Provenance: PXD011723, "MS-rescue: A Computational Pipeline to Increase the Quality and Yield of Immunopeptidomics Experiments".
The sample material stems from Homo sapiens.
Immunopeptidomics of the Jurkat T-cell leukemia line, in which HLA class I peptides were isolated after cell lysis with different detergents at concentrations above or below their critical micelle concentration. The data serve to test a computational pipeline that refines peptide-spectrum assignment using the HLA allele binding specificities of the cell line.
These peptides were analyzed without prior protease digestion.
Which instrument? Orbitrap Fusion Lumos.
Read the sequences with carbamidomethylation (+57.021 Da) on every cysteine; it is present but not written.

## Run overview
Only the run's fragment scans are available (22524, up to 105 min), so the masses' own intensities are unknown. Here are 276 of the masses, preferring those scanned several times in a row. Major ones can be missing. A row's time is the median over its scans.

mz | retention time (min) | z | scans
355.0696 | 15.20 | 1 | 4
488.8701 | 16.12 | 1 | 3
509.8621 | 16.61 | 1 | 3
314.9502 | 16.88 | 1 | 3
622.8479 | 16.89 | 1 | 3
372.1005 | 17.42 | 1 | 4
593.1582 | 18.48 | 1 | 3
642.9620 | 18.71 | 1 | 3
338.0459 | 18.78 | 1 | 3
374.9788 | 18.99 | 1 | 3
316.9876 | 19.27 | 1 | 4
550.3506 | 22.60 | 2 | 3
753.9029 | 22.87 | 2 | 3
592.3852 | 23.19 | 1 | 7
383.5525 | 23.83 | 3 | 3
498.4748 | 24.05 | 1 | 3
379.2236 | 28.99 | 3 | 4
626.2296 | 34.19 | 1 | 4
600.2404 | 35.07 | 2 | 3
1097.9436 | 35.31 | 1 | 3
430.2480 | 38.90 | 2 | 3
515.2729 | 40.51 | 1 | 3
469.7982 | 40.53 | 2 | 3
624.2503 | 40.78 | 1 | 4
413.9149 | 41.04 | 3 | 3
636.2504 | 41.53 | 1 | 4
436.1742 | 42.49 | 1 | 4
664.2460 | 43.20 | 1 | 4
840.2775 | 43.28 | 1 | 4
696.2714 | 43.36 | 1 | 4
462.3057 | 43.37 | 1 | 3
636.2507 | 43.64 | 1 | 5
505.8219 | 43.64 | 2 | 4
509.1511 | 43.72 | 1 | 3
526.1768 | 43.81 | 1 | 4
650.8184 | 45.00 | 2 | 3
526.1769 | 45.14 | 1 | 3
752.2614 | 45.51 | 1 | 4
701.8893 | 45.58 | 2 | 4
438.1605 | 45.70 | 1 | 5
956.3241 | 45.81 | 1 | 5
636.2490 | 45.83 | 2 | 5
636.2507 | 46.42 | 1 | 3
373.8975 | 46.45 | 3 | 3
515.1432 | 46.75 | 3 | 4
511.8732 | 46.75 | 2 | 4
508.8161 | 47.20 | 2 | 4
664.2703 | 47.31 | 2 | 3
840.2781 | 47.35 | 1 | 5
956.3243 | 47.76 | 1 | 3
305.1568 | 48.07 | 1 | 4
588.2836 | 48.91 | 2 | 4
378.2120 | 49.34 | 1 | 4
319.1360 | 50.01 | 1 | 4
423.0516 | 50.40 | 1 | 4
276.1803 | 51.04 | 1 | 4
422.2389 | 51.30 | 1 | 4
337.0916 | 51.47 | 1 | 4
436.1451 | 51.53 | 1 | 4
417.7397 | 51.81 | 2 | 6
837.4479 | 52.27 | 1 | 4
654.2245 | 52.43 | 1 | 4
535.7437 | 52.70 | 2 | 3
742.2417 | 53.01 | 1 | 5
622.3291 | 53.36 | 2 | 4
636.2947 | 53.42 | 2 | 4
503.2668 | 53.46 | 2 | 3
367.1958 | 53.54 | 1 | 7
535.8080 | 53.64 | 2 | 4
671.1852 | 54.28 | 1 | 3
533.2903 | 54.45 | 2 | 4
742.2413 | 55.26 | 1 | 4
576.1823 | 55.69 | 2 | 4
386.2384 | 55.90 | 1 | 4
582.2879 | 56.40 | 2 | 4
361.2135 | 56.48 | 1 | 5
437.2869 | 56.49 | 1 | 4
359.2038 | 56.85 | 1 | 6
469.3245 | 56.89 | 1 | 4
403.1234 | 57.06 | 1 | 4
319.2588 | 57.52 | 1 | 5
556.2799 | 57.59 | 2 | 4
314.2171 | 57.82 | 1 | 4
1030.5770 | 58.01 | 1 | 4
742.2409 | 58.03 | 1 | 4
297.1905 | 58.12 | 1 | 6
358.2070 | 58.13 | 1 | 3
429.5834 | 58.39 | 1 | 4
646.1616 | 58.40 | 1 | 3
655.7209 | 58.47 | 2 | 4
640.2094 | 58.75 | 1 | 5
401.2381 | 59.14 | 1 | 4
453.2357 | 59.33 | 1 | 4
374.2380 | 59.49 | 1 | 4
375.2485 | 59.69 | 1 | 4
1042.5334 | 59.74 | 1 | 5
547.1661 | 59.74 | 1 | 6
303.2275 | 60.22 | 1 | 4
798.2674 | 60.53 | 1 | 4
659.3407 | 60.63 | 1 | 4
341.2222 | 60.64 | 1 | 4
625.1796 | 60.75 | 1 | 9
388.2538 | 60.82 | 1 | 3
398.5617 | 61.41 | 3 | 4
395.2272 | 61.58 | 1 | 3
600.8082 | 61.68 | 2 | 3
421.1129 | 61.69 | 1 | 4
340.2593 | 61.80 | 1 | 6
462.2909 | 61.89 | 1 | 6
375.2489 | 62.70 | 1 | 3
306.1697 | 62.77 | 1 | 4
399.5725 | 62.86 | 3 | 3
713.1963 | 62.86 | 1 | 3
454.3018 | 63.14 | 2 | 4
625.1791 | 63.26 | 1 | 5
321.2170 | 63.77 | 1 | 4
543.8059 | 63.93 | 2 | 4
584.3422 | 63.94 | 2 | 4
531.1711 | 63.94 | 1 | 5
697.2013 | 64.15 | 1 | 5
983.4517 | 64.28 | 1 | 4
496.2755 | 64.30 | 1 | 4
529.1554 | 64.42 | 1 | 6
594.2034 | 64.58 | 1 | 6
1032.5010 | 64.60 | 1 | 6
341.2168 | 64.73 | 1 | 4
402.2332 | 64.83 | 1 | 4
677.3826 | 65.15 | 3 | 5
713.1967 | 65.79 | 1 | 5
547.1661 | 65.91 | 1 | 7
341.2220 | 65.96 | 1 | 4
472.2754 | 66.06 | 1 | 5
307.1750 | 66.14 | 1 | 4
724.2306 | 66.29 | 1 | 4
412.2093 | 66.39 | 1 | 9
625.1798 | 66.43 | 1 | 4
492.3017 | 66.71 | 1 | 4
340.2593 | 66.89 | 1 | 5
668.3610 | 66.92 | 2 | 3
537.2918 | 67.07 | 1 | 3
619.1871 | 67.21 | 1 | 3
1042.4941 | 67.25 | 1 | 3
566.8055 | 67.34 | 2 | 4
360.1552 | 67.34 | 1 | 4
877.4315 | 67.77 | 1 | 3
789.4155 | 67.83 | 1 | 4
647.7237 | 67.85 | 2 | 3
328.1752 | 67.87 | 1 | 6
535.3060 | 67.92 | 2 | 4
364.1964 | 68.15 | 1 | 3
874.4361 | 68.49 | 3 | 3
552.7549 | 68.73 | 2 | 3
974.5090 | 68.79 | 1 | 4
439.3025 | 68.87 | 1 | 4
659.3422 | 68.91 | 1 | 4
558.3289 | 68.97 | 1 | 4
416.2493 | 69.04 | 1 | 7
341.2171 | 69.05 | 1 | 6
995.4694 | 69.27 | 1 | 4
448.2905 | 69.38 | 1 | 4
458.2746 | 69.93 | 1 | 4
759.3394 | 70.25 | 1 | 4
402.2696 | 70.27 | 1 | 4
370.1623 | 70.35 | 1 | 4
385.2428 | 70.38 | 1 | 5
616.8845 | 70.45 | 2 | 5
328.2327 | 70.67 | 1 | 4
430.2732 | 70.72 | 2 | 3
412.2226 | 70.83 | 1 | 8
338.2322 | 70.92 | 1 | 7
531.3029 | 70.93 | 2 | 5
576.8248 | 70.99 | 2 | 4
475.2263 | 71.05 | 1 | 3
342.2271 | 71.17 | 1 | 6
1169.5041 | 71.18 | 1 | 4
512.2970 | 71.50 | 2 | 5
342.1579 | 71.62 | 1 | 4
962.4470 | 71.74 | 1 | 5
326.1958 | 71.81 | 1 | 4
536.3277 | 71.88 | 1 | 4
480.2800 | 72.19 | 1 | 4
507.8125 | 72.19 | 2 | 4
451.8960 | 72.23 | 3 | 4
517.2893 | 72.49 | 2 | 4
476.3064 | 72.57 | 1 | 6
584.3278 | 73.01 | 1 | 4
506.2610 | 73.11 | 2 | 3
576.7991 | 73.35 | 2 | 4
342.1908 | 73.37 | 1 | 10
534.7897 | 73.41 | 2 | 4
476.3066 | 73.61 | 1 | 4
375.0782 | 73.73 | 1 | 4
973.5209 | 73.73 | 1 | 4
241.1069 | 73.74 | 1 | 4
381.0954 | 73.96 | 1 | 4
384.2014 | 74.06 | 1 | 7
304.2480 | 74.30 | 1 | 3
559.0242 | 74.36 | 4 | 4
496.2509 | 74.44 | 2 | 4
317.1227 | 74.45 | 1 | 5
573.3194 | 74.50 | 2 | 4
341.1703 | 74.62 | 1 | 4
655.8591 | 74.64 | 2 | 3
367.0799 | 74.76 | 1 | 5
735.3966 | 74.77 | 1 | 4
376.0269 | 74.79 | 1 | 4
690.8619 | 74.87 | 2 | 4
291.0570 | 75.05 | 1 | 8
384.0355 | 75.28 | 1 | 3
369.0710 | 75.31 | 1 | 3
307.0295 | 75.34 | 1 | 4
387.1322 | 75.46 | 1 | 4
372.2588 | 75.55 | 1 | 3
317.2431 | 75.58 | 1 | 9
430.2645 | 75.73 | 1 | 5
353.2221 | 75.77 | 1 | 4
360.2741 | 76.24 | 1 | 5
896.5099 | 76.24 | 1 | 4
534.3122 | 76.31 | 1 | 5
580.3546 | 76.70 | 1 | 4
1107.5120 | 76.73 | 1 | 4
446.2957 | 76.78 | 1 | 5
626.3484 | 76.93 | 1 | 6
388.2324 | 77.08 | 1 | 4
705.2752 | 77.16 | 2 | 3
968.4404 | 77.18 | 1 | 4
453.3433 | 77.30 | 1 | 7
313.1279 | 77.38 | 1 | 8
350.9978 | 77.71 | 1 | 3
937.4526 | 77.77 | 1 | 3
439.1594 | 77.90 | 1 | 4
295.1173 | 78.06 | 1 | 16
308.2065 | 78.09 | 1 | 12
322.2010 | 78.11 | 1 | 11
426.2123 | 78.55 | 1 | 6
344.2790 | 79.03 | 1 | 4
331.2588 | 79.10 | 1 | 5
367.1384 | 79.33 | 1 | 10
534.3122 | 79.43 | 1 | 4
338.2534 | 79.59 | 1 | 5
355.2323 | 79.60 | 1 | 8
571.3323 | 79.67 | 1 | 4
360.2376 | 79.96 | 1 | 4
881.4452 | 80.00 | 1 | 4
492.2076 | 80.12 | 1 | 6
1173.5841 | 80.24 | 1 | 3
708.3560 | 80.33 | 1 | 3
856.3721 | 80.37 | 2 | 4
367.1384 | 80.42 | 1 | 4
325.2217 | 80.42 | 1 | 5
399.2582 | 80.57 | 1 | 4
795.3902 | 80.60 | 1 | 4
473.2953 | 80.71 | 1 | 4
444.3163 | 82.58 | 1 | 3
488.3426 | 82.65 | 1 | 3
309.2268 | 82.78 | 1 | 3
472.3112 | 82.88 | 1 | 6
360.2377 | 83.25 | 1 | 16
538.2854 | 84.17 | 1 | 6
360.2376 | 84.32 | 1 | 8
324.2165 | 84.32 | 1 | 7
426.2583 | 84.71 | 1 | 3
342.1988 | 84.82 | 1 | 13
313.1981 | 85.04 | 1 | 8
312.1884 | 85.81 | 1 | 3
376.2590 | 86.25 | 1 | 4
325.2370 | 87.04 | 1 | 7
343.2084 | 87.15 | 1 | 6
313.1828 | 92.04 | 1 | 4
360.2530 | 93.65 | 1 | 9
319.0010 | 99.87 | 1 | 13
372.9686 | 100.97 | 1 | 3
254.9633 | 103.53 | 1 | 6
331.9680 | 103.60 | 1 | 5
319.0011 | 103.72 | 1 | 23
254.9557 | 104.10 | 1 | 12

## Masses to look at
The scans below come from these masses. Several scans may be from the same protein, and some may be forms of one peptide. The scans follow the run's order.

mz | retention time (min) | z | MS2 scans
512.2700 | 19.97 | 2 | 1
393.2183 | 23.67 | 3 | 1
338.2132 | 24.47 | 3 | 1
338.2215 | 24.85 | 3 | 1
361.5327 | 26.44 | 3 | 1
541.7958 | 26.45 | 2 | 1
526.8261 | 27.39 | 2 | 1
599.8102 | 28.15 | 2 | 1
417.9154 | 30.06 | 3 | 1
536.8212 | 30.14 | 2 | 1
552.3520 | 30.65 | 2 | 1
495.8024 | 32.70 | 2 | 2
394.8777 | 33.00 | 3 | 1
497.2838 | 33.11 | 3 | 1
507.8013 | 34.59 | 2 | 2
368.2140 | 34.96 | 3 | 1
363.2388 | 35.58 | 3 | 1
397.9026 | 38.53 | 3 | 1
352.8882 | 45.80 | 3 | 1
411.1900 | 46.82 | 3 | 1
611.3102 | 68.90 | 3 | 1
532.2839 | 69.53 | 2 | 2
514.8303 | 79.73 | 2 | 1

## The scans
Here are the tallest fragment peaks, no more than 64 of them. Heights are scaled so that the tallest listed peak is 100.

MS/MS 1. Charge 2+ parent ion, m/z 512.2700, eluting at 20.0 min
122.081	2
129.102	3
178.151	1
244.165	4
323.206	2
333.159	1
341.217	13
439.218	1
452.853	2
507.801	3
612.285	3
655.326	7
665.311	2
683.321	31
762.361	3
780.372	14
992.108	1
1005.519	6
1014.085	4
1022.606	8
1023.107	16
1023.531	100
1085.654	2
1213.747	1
Putative peptide: GSRHSSAPPK
Match probability: 90%
Peak labels:
y2	244.165
y3	341.217
b6	612.285
b7	683.321
b8	780.372
b9++	439.218
y1-H2O	129.102
y3-H2O	323.206
b7-H2O	665.311
b7-H2O++	333.159
b8-H2O	762.361
a7	655.326
prec	1023.531

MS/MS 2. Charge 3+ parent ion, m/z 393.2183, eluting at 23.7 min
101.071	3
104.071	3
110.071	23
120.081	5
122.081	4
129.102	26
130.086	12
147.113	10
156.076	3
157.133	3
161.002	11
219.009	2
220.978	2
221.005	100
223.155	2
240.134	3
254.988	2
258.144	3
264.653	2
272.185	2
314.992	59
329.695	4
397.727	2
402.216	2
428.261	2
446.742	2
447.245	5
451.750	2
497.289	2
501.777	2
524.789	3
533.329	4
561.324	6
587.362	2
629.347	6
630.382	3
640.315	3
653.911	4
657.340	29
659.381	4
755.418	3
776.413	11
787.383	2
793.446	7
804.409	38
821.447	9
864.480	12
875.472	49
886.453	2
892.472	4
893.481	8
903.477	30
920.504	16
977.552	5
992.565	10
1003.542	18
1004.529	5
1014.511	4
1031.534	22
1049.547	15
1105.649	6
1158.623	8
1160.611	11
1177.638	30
Putative peptide: RTRNEFVQK
Match probability: 98%
Peak labels:
y1	147.113
b4++	264.653
b5	657.340
b6	804.409
b7	903.477
b8	1031.534
y1-H2O	129.102
y1-NH3	130.086
y2-NH3	258.144
b5-NH3	640.315
b6-NH3	787.383
b7-NH3	886.453
b8-NH3	1014.511
a5	629.347
a6	776.413
a8	1003.542
prec	1177.638
Imm-Q	101.071
Imm-F	120.081

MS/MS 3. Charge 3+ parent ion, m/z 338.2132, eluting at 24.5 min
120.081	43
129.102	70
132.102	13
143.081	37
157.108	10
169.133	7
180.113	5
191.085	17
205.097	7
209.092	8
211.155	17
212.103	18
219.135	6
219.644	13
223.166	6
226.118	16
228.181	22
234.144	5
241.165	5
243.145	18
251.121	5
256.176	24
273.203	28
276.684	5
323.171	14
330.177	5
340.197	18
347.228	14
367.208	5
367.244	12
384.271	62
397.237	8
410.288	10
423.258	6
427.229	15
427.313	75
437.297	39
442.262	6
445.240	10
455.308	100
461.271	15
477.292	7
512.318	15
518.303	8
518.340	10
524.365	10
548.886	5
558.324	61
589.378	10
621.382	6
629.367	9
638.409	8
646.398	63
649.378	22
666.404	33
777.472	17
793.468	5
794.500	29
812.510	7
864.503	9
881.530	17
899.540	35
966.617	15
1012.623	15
Putative peptide: RVKAPNKSL
Match probability: 99%
Peak labels:
y1	132.102
y2	219.135
y3	347.228
y4	461.271
y5	558.324
y6	629.367
b2	256.176
b3	384.271
b4	455.308
b5++	276.684
b6	666.404
b7	794.500
b8	881.530
b2-NH3++	120.081
b3-NH3	367.244
b4-H2O	437.297
b4-NH3++	219.644
b6-NH3	649.378
b7-NH3	777.472
b8-NH3	864.503
a2	228.181
a4	427.313
a6	638.409
prec	1012.623
int(PN)	212.103
int(NK)	243.145
int(NKS)	330.177
int(PNK)	340.197
int(PNKS)	427.229

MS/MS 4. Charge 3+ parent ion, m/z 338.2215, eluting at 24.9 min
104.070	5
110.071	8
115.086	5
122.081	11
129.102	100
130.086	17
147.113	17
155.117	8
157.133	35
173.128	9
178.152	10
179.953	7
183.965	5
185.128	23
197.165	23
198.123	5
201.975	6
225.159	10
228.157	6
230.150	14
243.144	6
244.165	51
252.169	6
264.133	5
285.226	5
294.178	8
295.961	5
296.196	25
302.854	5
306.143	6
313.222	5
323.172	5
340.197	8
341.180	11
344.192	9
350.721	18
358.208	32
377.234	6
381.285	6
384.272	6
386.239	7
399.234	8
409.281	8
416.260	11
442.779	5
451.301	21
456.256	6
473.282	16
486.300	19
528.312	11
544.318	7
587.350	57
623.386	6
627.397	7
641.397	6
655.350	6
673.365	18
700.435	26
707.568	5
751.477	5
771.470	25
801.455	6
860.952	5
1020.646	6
Putative peptide: KLALTKNPK
Match probability: 50%
Next best: KIALTKNPK, probability 50%
The I/L forms fit the peaks equally well.
Peak labels (first sequence):
y1	147.113
y2	244.165
y3	358.208
y4	486.300
y5	587.350
y5++	294.178
y6	700.435
y6++	350.721
y7	771.470
y7++	386.239
y8++	442.779
b3	313.222
y1-H2O	129.102
y1-NH3	130.086
y3-H2O	340.197
y3-NH3	341.180
y7-H2O++	377.234
b2-NH3	225.159
b3-NH3	296.196
b4-NH3	409.281
b7-H2O	751.477
a3	285.226
int(LA-CO)	157.133
int(LA)	185.128
int(TK)	230.150
int(KN)	243.144
int(TKN)	344.192

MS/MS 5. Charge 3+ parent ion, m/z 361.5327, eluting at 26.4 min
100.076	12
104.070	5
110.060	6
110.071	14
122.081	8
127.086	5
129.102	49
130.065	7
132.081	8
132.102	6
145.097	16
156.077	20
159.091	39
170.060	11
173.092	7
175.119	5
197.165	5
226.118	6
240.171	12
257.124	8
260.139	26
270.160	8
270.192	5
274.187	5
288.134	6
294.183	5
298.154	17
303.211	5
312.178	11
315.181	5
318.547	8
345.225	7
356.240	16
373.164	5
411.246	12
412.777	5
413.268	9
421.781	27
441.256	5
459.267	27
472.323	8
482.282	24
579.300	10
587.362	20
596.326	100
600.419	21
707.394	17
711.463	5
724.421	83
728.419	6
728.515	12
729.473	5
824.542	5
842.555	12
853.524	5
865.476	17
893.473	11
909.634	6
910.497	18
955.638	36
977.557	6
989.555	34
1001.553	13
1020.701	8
Putative peptide: ATWKNAVRH
Match probability: 99%
Peak labels:
y1	156.077
y2	312.178
y3	411.246
y4	482.282
y5	596.326
y6	724.421
y7	910.497
b2	173.092
y5-NH3	579.300
y6-NH3	707.394
y7-NH3	893.473
a2	145.097
int(TW-CO)	260.139
int(TW)	288.134
int(WK)	315.181
int(NAVR)	441.256
Imm-H	110.071
Imm-W	159.091

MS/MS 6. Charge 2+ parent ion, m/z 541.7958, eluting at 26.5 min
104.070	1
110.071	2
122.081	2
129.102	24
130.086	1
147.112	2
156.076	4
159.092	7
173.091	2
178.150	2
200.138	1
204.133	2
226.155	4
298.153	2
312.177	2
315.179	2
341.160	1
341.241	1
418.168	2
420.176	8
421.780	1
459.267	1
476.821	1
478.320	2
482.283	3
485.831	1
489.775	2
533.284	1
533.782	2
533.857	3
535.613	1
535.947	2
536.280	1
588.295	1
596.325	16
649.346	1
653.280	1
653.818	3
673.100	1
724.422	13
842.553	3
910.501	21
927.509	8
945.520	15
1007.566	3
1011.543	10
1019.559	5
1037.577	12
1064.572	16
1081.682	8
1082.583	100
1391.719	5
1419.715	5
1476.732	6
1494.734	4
Same neutral mass as scan 5, in a different charge state and at about the same time. The peaks in common include that scan's b2, y1, y2, y4, y5, y6 and y7.
Putative peptide: ATWKNAVRH
Match probability: 99%
Peak labels:
y1	156.076
y2	312.177
y4	482.283
y5	596.325
y6	724.422
y7	910.501
y8	1011.543
b2	173.091
b8	927.509
b3-H2O	341.160
prec-NH3++	533.284
prec	1082.583
Imm-H	110.071
Imm-W	159.092

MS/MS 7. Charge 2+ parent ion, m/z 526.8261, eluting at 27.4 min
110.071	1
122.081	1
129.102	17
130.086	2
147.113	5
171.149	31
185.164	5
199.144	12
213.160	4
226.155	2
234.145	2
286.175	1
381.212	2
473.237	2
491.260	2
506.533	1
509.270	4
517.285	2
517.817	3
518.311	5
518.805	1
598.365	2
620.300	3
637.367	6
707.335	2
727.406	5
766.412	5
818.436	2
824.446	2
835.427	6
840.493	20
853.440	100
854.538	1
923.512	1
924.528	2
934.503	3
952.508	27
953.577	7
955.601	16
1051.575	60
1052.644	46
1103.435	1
Putative peptide: VLLEHSVKK
Match probability: 90%
Peak labels:
y1	147.113
y5	598.365
y6	727.406
y7	840.493
y8	953.577
b2	213.160
y1-H2O	129.102
y1-NH3	130.086
a2	185.164
prec-H2O++	517.817
prec-NH3++	518.311
prec	1052.644
Imm-H	110.071
Likely interfering peptide: VVSEKQFSK, charge 2, m/z 526.29; its peaks: b2 199.144, y2 234.145, b3 286.175, y3 381.212, y4 509.270, y5 637.367, y6 766.412, b7 818.436, y7 853.440, y8 952.508

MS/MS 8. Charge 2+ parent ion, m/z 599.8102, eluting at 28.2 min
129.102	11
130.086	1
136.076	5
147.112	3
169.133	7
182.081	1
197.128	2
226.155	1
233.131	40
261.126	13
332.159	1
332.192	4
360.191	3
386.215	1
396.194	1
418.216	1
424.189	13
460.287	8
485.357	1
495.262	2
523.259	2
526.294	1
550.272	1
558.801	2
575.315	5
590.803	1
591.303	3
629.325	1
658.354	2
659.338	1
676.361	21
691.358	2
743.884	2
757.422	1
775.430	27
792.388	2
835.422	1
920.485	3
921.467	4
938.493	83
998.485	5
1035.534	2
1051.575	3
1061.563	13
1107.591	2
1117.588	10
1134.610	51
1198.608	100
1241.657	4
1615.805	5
Putative peptide: M[Oxidation]IYVTDKGQK
Match probability: 99%
Peak labels:
y1	147.112
y3	332.192
y4	460.287
y5	575.315
y6	676.361
y7	775.430
y8	938.493
y9	1051.575
y9++	526.294
b2	261.126
b3	424.189
b4	523.259
y1-H2O	129.102
y1-NH3	130.086
y6-H2O	658.354
y6-NH3	659.338
y7-H2O	757.422
y8-H2O	920.485
y8-NH3	921.467
b2-CH4SO	197.128
b3-CH4SO	360.191
a2	233.131
a3	396.194
a4	495.262
prec-H2O++	590.803
prec	1198.608
Imm-Y	136.076

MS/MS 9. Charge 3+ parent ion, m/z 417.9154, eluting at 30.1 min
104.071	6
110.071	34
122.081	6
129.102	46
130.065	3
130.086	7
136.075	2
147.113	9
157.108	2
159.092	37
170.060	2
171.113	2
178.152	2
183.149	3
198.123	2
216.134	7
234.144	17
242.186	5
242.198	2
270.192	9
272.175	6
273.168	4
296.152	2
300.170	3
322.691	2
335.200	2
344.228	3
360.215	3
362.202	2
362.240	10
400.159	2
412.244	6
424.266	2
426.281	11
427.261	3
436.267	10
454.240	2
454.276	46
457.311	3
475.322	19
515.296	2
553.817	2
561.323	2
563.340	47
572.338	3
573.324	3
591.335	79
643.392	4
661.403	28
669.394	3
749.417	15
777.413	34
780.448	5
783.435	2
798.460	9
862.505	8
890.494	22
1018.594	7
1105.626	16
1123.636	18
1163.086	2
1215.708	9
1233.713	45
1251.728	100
Putative peptide: RLPSHWLKSK
Match probability: 99%
Peak labels:
y1	147.113
y2	234.144
y3	362.240
y4	475.322
y5	661.403
y6	798.460
b2	270.192
b4	454.276
b5	591.335
b6	777.413
b7	890.494
b8	1018.594
b9	1105.626
y1-H2O	129.102
y1-NH3	130.086
y2-H2O	216.134
y3-H2O	344.228
y4-H2O	457.311
y5-H2O	643.392
y5-NH3++	322.691
y6-H2O	780.448
b4-H2O	436.267
b5-H2O	573.324
a2	242.198
a4	426.281
a5	563.340
a6	749.417
a7	862.505
prec-NH3+++	412.244
prec	1251.728
int(LK)	242.186
int(WL-CO)	272.175
int(WL)	300.170
int(WLKS)	515.296
Imm-H	110.071
Imm-W	159.092

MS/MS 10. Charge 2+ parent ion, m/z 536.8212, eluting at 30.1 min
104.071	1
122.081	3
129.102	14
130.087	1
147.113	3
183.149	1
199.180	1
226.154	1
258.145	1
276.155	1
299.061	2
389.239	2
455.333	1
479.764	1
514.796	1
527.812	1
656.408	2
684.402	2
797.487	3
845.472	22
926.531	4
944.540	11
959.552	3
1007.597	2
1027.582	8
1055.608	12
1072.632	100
Putative peptide: KVSQQILEK
Match probability: 99%
Peak labels:
y1	147.113
y2	276.155
y3	389.239
y7	845.472
y8	944.540
b6	684.402
b7	797.487
b8	926.531
y1-H2O	129.102
y1-NH3	130.087
y2-H2O	258.145
a6	656.408
prec-H2O++	527.812
prec	1072.632

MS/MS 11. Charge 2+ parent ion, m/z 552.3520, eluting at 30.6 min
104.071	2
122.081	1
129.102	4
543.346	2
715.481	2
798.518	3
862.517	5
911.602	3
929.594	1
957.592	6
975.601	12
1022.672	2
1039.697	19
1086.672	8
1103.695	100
Putative peptide: KLM[Oxidation]TVRIVK
Match probability: 99%
Peak labels:
y6	715.481
y7	862.517
y8	975.601
b8	957.592
y1-H2O	129.102
y7-CH4SO	798.518
y8-CH4SO	911.602
a8	929.594
prec-H2O++	543.346
prec	1103.695

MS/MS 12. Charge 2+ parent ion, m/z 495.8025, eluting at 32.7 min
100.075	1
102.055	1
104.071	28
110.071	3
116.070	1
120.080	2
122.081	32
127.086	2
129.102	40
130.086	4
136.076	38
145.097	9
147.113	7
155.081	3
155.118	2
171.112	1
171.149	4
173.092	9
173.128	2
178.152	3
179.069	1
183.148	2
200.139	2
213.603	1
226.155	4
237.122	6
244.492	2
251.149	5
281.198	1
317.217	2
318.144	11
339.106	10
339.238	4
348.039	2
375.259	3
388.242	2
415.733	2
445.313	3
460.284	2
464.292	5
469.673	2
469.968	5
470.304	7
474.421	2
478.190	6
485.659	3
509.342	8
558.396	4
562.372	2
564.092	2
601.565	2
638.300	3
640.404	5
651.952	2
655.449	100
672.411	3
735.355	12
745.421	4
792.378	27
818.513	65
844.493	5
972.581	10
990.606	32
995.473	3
Putative peptide: ATYPIKAVK
Match probability: 99%
Peak labels:
y1	147.113
y3	317.217
y4	445.313
y5	558.396
y6	655.449
y7	818.513
y8++	460.284
b2	173.092
b7	745.421
b8	844.493
y1-H2O	129.102
y1-NH3	130.086
b2-H2O	155.081
b3-H2O	318.144
a2	145.097
int(AV)	171.112
int(KA)	200.139
int(PIK)	339.238
int(PIKAV)	509.342
Imm-Y	136.076

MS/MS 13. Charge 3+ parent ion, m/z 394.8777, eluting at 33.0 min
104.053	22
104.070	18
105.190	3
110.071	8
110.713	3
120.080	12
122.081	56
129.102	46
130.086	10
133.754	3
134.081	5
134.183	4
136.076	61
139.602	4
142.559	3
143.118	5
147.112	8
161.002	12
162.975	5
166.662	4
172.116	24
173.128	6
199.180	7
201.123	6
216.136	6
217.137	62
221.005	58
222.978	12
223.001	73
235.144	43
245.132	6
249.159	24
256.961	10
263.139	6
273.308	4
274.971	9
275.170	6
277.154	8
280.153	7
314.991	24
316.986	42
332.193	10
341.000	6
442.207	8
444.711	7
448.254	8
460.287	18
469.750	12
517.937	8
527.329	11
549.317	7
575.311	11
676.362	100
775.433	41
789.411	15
Compared with scan 8, this peptide measures about 15.99 Da lighter. Shared peaks include scan 8's y1, y3, y4, y5, y6 and y7. Shifted by that mass: that scan's b2 to 245.132.
Putative peptide: MIYVTDKGQK
Match probability: 99%
Peak labels:
y1	147.112
y2	275.170
y3	332.193
y4	460.287
y5	575.311
y6	676.362
y7	775.433
y8++	469.750
b2	245.132
y1-H2O	129.102
y1-NH3	130.086
a2	217.137
Imm-M	104.053
Imm-Y	136.076

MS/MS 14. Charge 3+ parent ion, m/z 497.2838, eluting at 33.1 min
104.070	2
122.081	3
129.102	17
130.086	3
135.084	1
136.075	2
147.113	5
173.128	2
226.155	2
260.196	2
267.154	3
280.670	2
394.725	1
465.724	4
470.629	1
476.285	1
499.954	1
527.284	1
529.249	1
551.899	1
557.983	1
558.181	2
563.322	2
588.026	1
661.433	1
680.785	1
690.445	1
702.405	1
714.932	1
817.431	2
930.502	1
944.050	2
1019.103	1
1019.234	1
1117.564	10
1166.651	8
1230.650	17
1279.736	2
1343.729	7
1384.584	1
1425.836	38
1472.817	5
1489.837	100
Putative peptide: RM[Oxidation]KKLDEEALLK
Match probability: 99%
Peak labels:
y1	147.113
y2	260.196
y6	702.405
y7	817.431
b4++	280.670
b6++	394.725
b9	1117.564
b10	1230.650
b11	1343.729
y1-H2O	129.102
y1-NH3	130.086
b10-CH4SO	1166.651
b11-CH4SO	1279.736
prec	1489.837

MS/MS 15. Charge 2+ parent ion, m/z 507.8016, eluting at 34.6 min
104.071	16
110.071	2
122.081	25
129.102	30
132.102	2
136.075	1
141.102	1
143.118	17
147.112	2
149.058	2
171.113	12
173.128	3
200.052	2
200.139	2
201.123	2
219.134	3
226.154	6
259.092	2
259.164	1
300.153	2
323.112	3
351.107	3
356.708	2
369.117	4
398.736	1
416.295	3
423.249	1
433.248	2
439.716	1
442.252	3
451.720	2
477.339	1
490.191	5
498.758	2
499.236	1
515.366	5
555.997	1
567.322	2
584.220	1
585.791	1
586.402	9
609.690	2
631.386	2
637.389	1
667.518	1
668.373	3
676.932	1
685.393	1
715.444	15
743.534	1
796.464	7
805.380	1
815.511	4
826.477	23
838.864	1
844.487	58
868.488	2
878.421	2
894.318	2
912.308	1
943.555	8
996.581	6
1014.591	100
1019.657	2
Putative peptide: AVEEAVRLK
Match probability: 99%
Peak labels:
y1	147.112
y3	416.295
y4	515.366
y5	586.402
y6	715.444
y7	844.487
y8	943.555
b2	171.113
b3	300.153
b8	868.488
y1-H2O	129.102
y7-H2O	826.477
a2	143.118
prec	1014.591

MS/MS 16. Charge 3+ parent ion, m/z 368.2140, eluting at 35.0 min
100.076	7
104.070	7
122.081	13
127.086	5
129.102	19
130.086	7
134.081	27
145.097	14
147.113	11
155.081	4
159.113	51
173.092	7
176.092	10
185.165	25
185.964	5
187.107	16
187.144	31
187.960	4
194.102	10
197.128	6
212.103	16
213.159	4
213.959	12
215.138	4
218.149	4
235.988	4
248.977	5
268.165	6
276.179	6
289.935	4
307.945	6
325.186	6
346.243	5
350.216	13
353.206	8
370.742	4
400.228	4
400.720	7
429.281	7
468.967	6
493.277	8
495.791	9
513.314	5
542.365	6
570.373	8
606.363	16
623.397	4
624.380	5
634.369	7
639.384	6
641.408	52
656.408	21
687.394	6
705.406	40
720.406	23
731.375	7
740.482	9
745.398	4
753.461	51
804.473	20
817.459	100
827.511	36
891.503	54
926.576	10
Putative peptide: ATLPNIM[Oxidation]KAK
Match probability: 99%
Peak labels:
y1	147.113
y2	218.149
y3	346.243
y4	493.277
y5	606.363
y6	720.406
y7	817.459
b2	173.092
y1-H2O	129.102
y1-NH3	130.086
y4-CH4SO	429.281
y5-CH4SO	542.365
y6-CH4SO	656.408
y7-CH4SO	753.461
y7-NH3++	400.720
b2-H2O	155.081
b3-H2O	268.165
a2	145.097
int(LPN)	325.186

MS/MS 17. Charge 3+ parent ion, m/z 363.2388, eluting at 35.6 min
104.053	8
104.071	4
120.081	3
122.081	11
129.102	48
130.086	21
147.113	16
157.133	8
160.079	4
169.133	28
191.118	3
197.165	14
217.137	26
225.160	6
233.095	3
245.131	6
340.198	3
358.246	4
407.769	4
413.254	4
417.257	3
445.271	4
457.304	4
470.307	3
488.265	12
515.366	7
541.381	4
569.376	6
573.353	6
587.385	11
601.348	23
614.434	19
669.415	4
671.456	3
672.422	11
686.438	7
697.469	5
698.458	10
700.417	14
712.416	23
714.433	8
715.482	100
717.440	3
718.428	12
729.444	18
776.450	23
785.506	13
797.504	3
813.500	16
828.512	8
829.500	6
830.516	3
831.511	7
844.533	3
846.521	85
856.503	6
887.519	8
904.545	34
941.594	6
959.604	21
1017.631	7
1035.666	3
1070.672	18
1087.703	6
Against scan 11, this peptide measures about 15.99 Da lighter. Shared peaks include scan 11's y6. Shifted by that mass: that scan's b8 to 941.594, y7 to 846.521, y8 to 959.604.
Putative peptide: KLMTVRIVK
Match probability: 99%
Peak labels:
y1	147.113
y4	515.366
y5	614.434
y6	715.482
y6++	358.246
y7	846.521
y8	959.604
b6	729.444
b8	941.594
y1-H2O	129.102
y1-NH3	130.086
y6-H2O	697.469
y6-NH3	698.458
y7-H2O	828.512
y7-NH3	829.500
b2-NH3	225.160
b6-NH3	712.416
b7-NH3++	413.254
prec	1087.703
int(LM-CO)	217.137
int(MT)	233.095
int(LM)	245.131
int(TVRI)	470.307
int(MTVR)	488.265
Imm-M	104.053

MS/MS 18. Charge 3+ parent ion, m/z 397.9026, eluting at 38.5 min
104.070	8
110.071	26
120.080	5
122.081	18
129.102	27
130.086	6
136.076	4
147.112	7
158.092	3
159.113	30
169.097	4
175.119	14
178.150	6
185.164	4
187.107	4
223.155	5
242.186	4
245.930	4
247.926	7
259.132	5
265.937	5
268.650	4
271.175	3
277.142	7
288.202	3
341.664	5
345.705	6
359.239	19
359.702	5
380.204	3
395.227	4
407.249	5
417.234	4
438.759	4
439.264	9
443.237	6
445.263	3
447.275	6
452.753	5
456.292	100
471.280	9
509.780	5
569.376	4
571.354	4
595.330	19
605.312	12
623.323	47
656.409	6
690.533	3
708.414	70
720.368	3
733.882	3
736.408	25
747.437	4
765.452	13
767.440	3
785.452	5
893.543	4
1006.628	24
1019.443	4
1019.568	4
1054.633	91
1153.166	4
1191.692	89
Putative peptide: HIRESLPALR
Match probability: 99%
Peak labels:
y1	175.119
y2	288.202
y3	359.239
y4	456.292
y5	569.376
y6	656.409
y7	785.452
y8++	471.280
y9	1054.633
b3	407.249
b4++	268.650
b5	623.323
b6	736.408
b7++	417.234
b8++	452.753
y1-NH3	158.092
y2-NH3	271.175
y4-NH3	439.264
y7-H2O	767.440
b5-H2O	605.312
b6-H2O++	359.702
a2	223.155
a5	595.330
a6	708.414
prec	1191.692
int(PA)	169.097
Imm-H	110.071

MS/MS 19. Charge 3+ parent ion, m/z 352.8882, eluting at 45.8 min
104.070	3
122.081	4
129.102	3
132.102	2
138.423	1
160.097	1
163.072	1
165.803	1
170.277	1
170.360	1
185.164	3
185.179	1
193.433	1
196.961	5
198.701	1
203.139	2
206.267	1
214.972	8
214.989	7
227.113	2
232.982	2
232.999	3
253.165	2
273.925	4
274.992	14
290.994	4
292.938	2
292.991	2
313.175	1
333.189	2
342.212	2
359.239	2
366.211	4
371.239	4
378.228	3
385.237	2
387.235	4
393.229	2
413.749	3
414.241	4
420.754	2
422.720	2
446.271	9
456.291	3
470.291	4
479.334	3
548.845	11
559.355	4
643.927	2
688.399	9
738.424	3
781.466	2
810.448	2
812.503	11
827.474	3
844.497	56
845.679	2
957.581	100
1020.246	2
Putative peptide: VIRELSRAL
Match probability: 99%
Peak labels:
y1	132.102
y2	203.139
y3	359.239
y4	446.271
y5	559.355
y6	688.399
y7	844.497
y8	957.581
y3-NH3	342.212
y7-NH3	827.474
y7-H2O++	413.749
y7-NH3++	414.241
y8-H2O++	470.291
a2	185.164

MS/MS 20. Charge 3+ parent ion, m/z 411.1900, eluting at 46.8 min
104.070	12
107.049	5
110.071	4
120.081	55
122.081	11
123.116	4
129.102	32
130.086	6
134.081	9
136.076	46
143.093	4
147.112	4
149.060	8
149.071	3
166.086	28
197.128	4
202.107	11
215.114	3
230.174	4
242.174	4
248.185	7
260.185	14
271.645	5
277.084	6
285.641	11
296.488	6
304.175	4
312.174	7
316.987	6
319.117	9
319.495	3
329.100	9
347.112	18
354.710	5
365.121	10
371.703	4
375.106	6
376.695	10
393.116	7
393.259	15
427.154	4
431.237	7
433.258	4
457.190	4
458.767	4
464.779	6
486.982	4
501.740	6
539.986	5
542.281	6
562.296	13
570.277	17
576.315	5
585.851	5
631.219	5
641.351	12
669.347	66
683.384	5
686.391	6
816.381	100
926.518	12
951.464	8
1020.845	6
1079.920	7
Putative peptide: FRHEVM[Oxidation]YSF
Match probability: 99%
Peak labels:
y1	166.086
b2	304.175
b4	570.277
b4++	285.641
b5	669.347
b6	816.381
a4	542.281
a5	641.351
Imm-H	110.071
Imm-F	120.081
Imm-Y	136.076

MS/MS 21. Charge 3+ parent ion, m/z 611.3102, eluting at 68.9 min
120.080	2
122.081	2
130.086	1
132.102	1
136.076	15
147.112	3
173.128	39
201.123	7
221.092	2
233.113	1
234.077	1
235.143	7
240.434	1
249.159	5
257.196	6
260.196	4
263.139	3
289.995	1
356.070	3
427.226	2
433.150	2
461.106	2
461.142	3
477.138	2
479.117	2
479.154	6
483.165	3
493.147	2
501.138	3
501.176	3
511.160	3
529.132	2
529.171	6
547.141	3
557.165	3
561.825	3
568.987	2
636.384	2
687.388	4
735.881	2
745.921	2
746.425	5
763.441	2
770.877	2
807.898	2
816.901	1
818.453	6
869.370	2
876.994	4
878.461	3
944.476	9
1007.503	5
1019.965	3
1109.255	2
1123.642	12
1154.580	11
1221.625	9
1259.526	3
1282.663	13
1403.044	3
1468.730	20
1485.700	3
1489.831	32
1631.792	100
Putative peptide: SIYGEKFEDENFILK
Match probability: 98%
Peak labels:
y1	147.112
y2	260.196
y6	763.441
y7	878.461
y8	1007.503
y9	1154.580
y10	1282.663
y12	1468.730
y13	1631.792
b2	201.123
y1-NH3	130.086
a2	173.128
int(YG)	221.092
Imm-F	120.080
Imm-Y	136.076

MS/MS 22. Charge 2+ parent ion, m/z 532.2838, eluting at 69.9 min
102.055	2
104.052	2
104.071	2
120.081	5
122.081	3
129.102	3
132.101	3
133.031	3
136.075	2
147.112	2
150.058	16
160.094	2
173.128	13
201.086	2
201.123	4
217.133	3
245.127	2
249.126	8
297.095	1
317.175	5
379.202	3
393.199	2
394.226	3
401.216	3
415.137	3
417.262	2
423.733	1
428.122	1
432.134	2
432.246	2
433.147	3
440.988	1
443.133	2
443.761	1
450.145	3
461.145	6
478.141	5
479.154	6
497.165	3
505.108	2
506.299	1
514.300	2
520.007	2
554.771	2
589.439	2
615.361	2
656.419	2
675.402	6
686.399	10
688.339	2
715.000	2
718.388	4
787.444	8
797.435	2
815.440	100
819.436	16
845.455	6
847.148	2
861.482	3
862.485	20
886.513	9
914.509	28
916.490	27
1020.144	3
Putative peptide: FRLPTAEVM
Match probability: 99%
Peak labels:
y1	150.058
y2	249.126
y8	916.490
b3	417.262
b5	615.361
b6	686.399
b7	815.440
b8	914.509
b7-H2O	797.435
a7	787.444
a8	886.513
int(AE)	201.086
Imm-E	102.055
Imm-M	104.052
Imm-F	120.081

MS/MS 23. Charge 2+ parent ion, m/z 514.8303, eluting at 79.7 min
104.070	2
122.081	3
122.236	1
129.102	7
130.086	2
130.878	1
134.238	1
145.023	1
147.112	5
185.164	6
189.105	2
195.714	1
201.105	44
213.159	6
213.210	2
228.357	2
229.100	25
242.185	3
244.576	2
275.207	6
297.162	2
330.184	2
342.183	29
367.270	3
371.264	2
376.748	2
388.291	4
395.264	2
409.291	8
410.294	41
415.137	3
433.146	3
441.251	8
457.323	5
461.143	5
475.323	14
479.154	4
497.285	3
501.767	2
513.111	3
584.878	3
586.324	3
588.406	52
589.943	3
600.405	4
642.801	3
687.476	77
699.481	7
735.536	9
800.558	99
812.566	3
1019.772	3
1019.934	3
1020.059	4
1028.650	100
Putative peptide: PMLVSLLKK
Match probability: 98%
Peak labels:
y1	147.112
y2	275.207
y3	388.291
y5	588.406
y6	687.476
y7	800.558
b2	229.100
b3	342.183
b4	441.251
y1-H2O	129.102
y1-NH3	130.086
y3-NH3	371.264
a2	201.105
prec	1028.650
int(LV-CO)	185.164
int(LV)	213.159
int(LK)	242.185

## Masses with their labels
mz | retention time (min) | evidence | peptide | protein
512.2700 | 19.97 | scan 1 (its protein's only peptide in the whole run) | GSRHSSAPPK | SUPT16H (rests on one peptide)
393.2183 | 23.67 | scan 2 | RTRNEFVQK | PBRM1
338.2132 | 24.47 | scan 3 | RVKAPNKSL | SART1
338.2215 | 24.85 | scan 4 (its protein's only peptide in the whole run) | KLALTKNPK (I or L uncertain) | MAP4K2 (or a close relative) (rests on one peptide)
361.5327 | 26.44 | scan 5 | ATWKNAVRH | FOXP1 (or a close relative)
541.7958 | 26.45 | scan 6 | ATWKNAVRH | FOXP1 (or a close relative)
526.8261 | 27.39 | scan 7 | VLLEHSVKK | ANAPC5
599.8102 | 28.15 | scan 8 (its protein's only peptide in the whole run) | M[Oxidation]IYVTDKGQK | RARS2 (rests on one peptide)
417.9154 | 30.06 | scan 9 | RLPSHWLKSK | PBRM1
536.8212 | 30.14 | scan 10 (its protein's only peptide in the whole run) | KVSQQILEK | ACAD9 (rests on one peptide)
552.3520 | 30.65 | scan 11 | KLM[Oxidation]TVRIVK | RPS5
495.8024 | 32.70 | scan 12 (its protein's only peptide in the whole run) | ATYPIKAVK | PLCG2 (rests on one peptide)
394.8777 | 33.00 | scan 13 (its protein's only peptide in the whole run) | MIYVTDKGQK | RARS2 (rests on one peptide)
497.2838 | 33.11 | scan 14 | RM[Oxidation]KKLDEEALLK | SART1
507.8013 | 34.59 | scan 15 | AVEEAVRLK | ETFB
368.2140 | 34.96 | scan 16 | ATLPNIM[Oxidation]KAK | ETFB
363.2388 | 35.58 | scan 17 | KLMTVRIVK | RPS5
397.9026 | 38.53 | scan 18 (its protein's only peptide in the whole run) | HIRESLPALR | DNM2 (rests on one peptide)
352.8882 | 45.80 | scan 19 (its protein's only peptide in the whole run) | VIRELSRAL | ITPK1 (rests on one peptide)
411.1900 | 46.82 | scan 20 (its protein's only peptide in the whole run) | FRHEVM[Oxidation]YSF | USP20 (rests on one peptide)
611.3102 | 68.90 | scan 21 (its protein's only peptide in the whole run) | SIYGEKFEDENFILK | PPIA (rests on one peptide)
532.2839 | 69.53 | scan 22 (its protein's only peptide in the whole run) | FRLPTAEVM | GIPC1 (rests on one peptide)
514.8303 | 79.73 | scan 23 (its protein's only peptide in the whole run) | PMLVSLLKK | PIWIL4 (rests on one peptide)

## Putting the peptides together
- Scans 2 and 9: 2 peptides of Protein polybromo-1 (PBRM1, Q86U86). These scans cover residues 146-154 and 1647-1656 of its 1689 residues.
- Scans 3 and 14: 2 peptides of U4/U6.U5 tri-snRNP-associated protein 1 (SART1, O43290). These scans cover residues 660-668 and 746-757 of its 800 residues.
- Scans 15 and 16: 2 peptides of Electron transfer flavoprotein subunit beta (ETFB, P38117). These scans cover residues 45-53 and 193-202 of its 255 residues.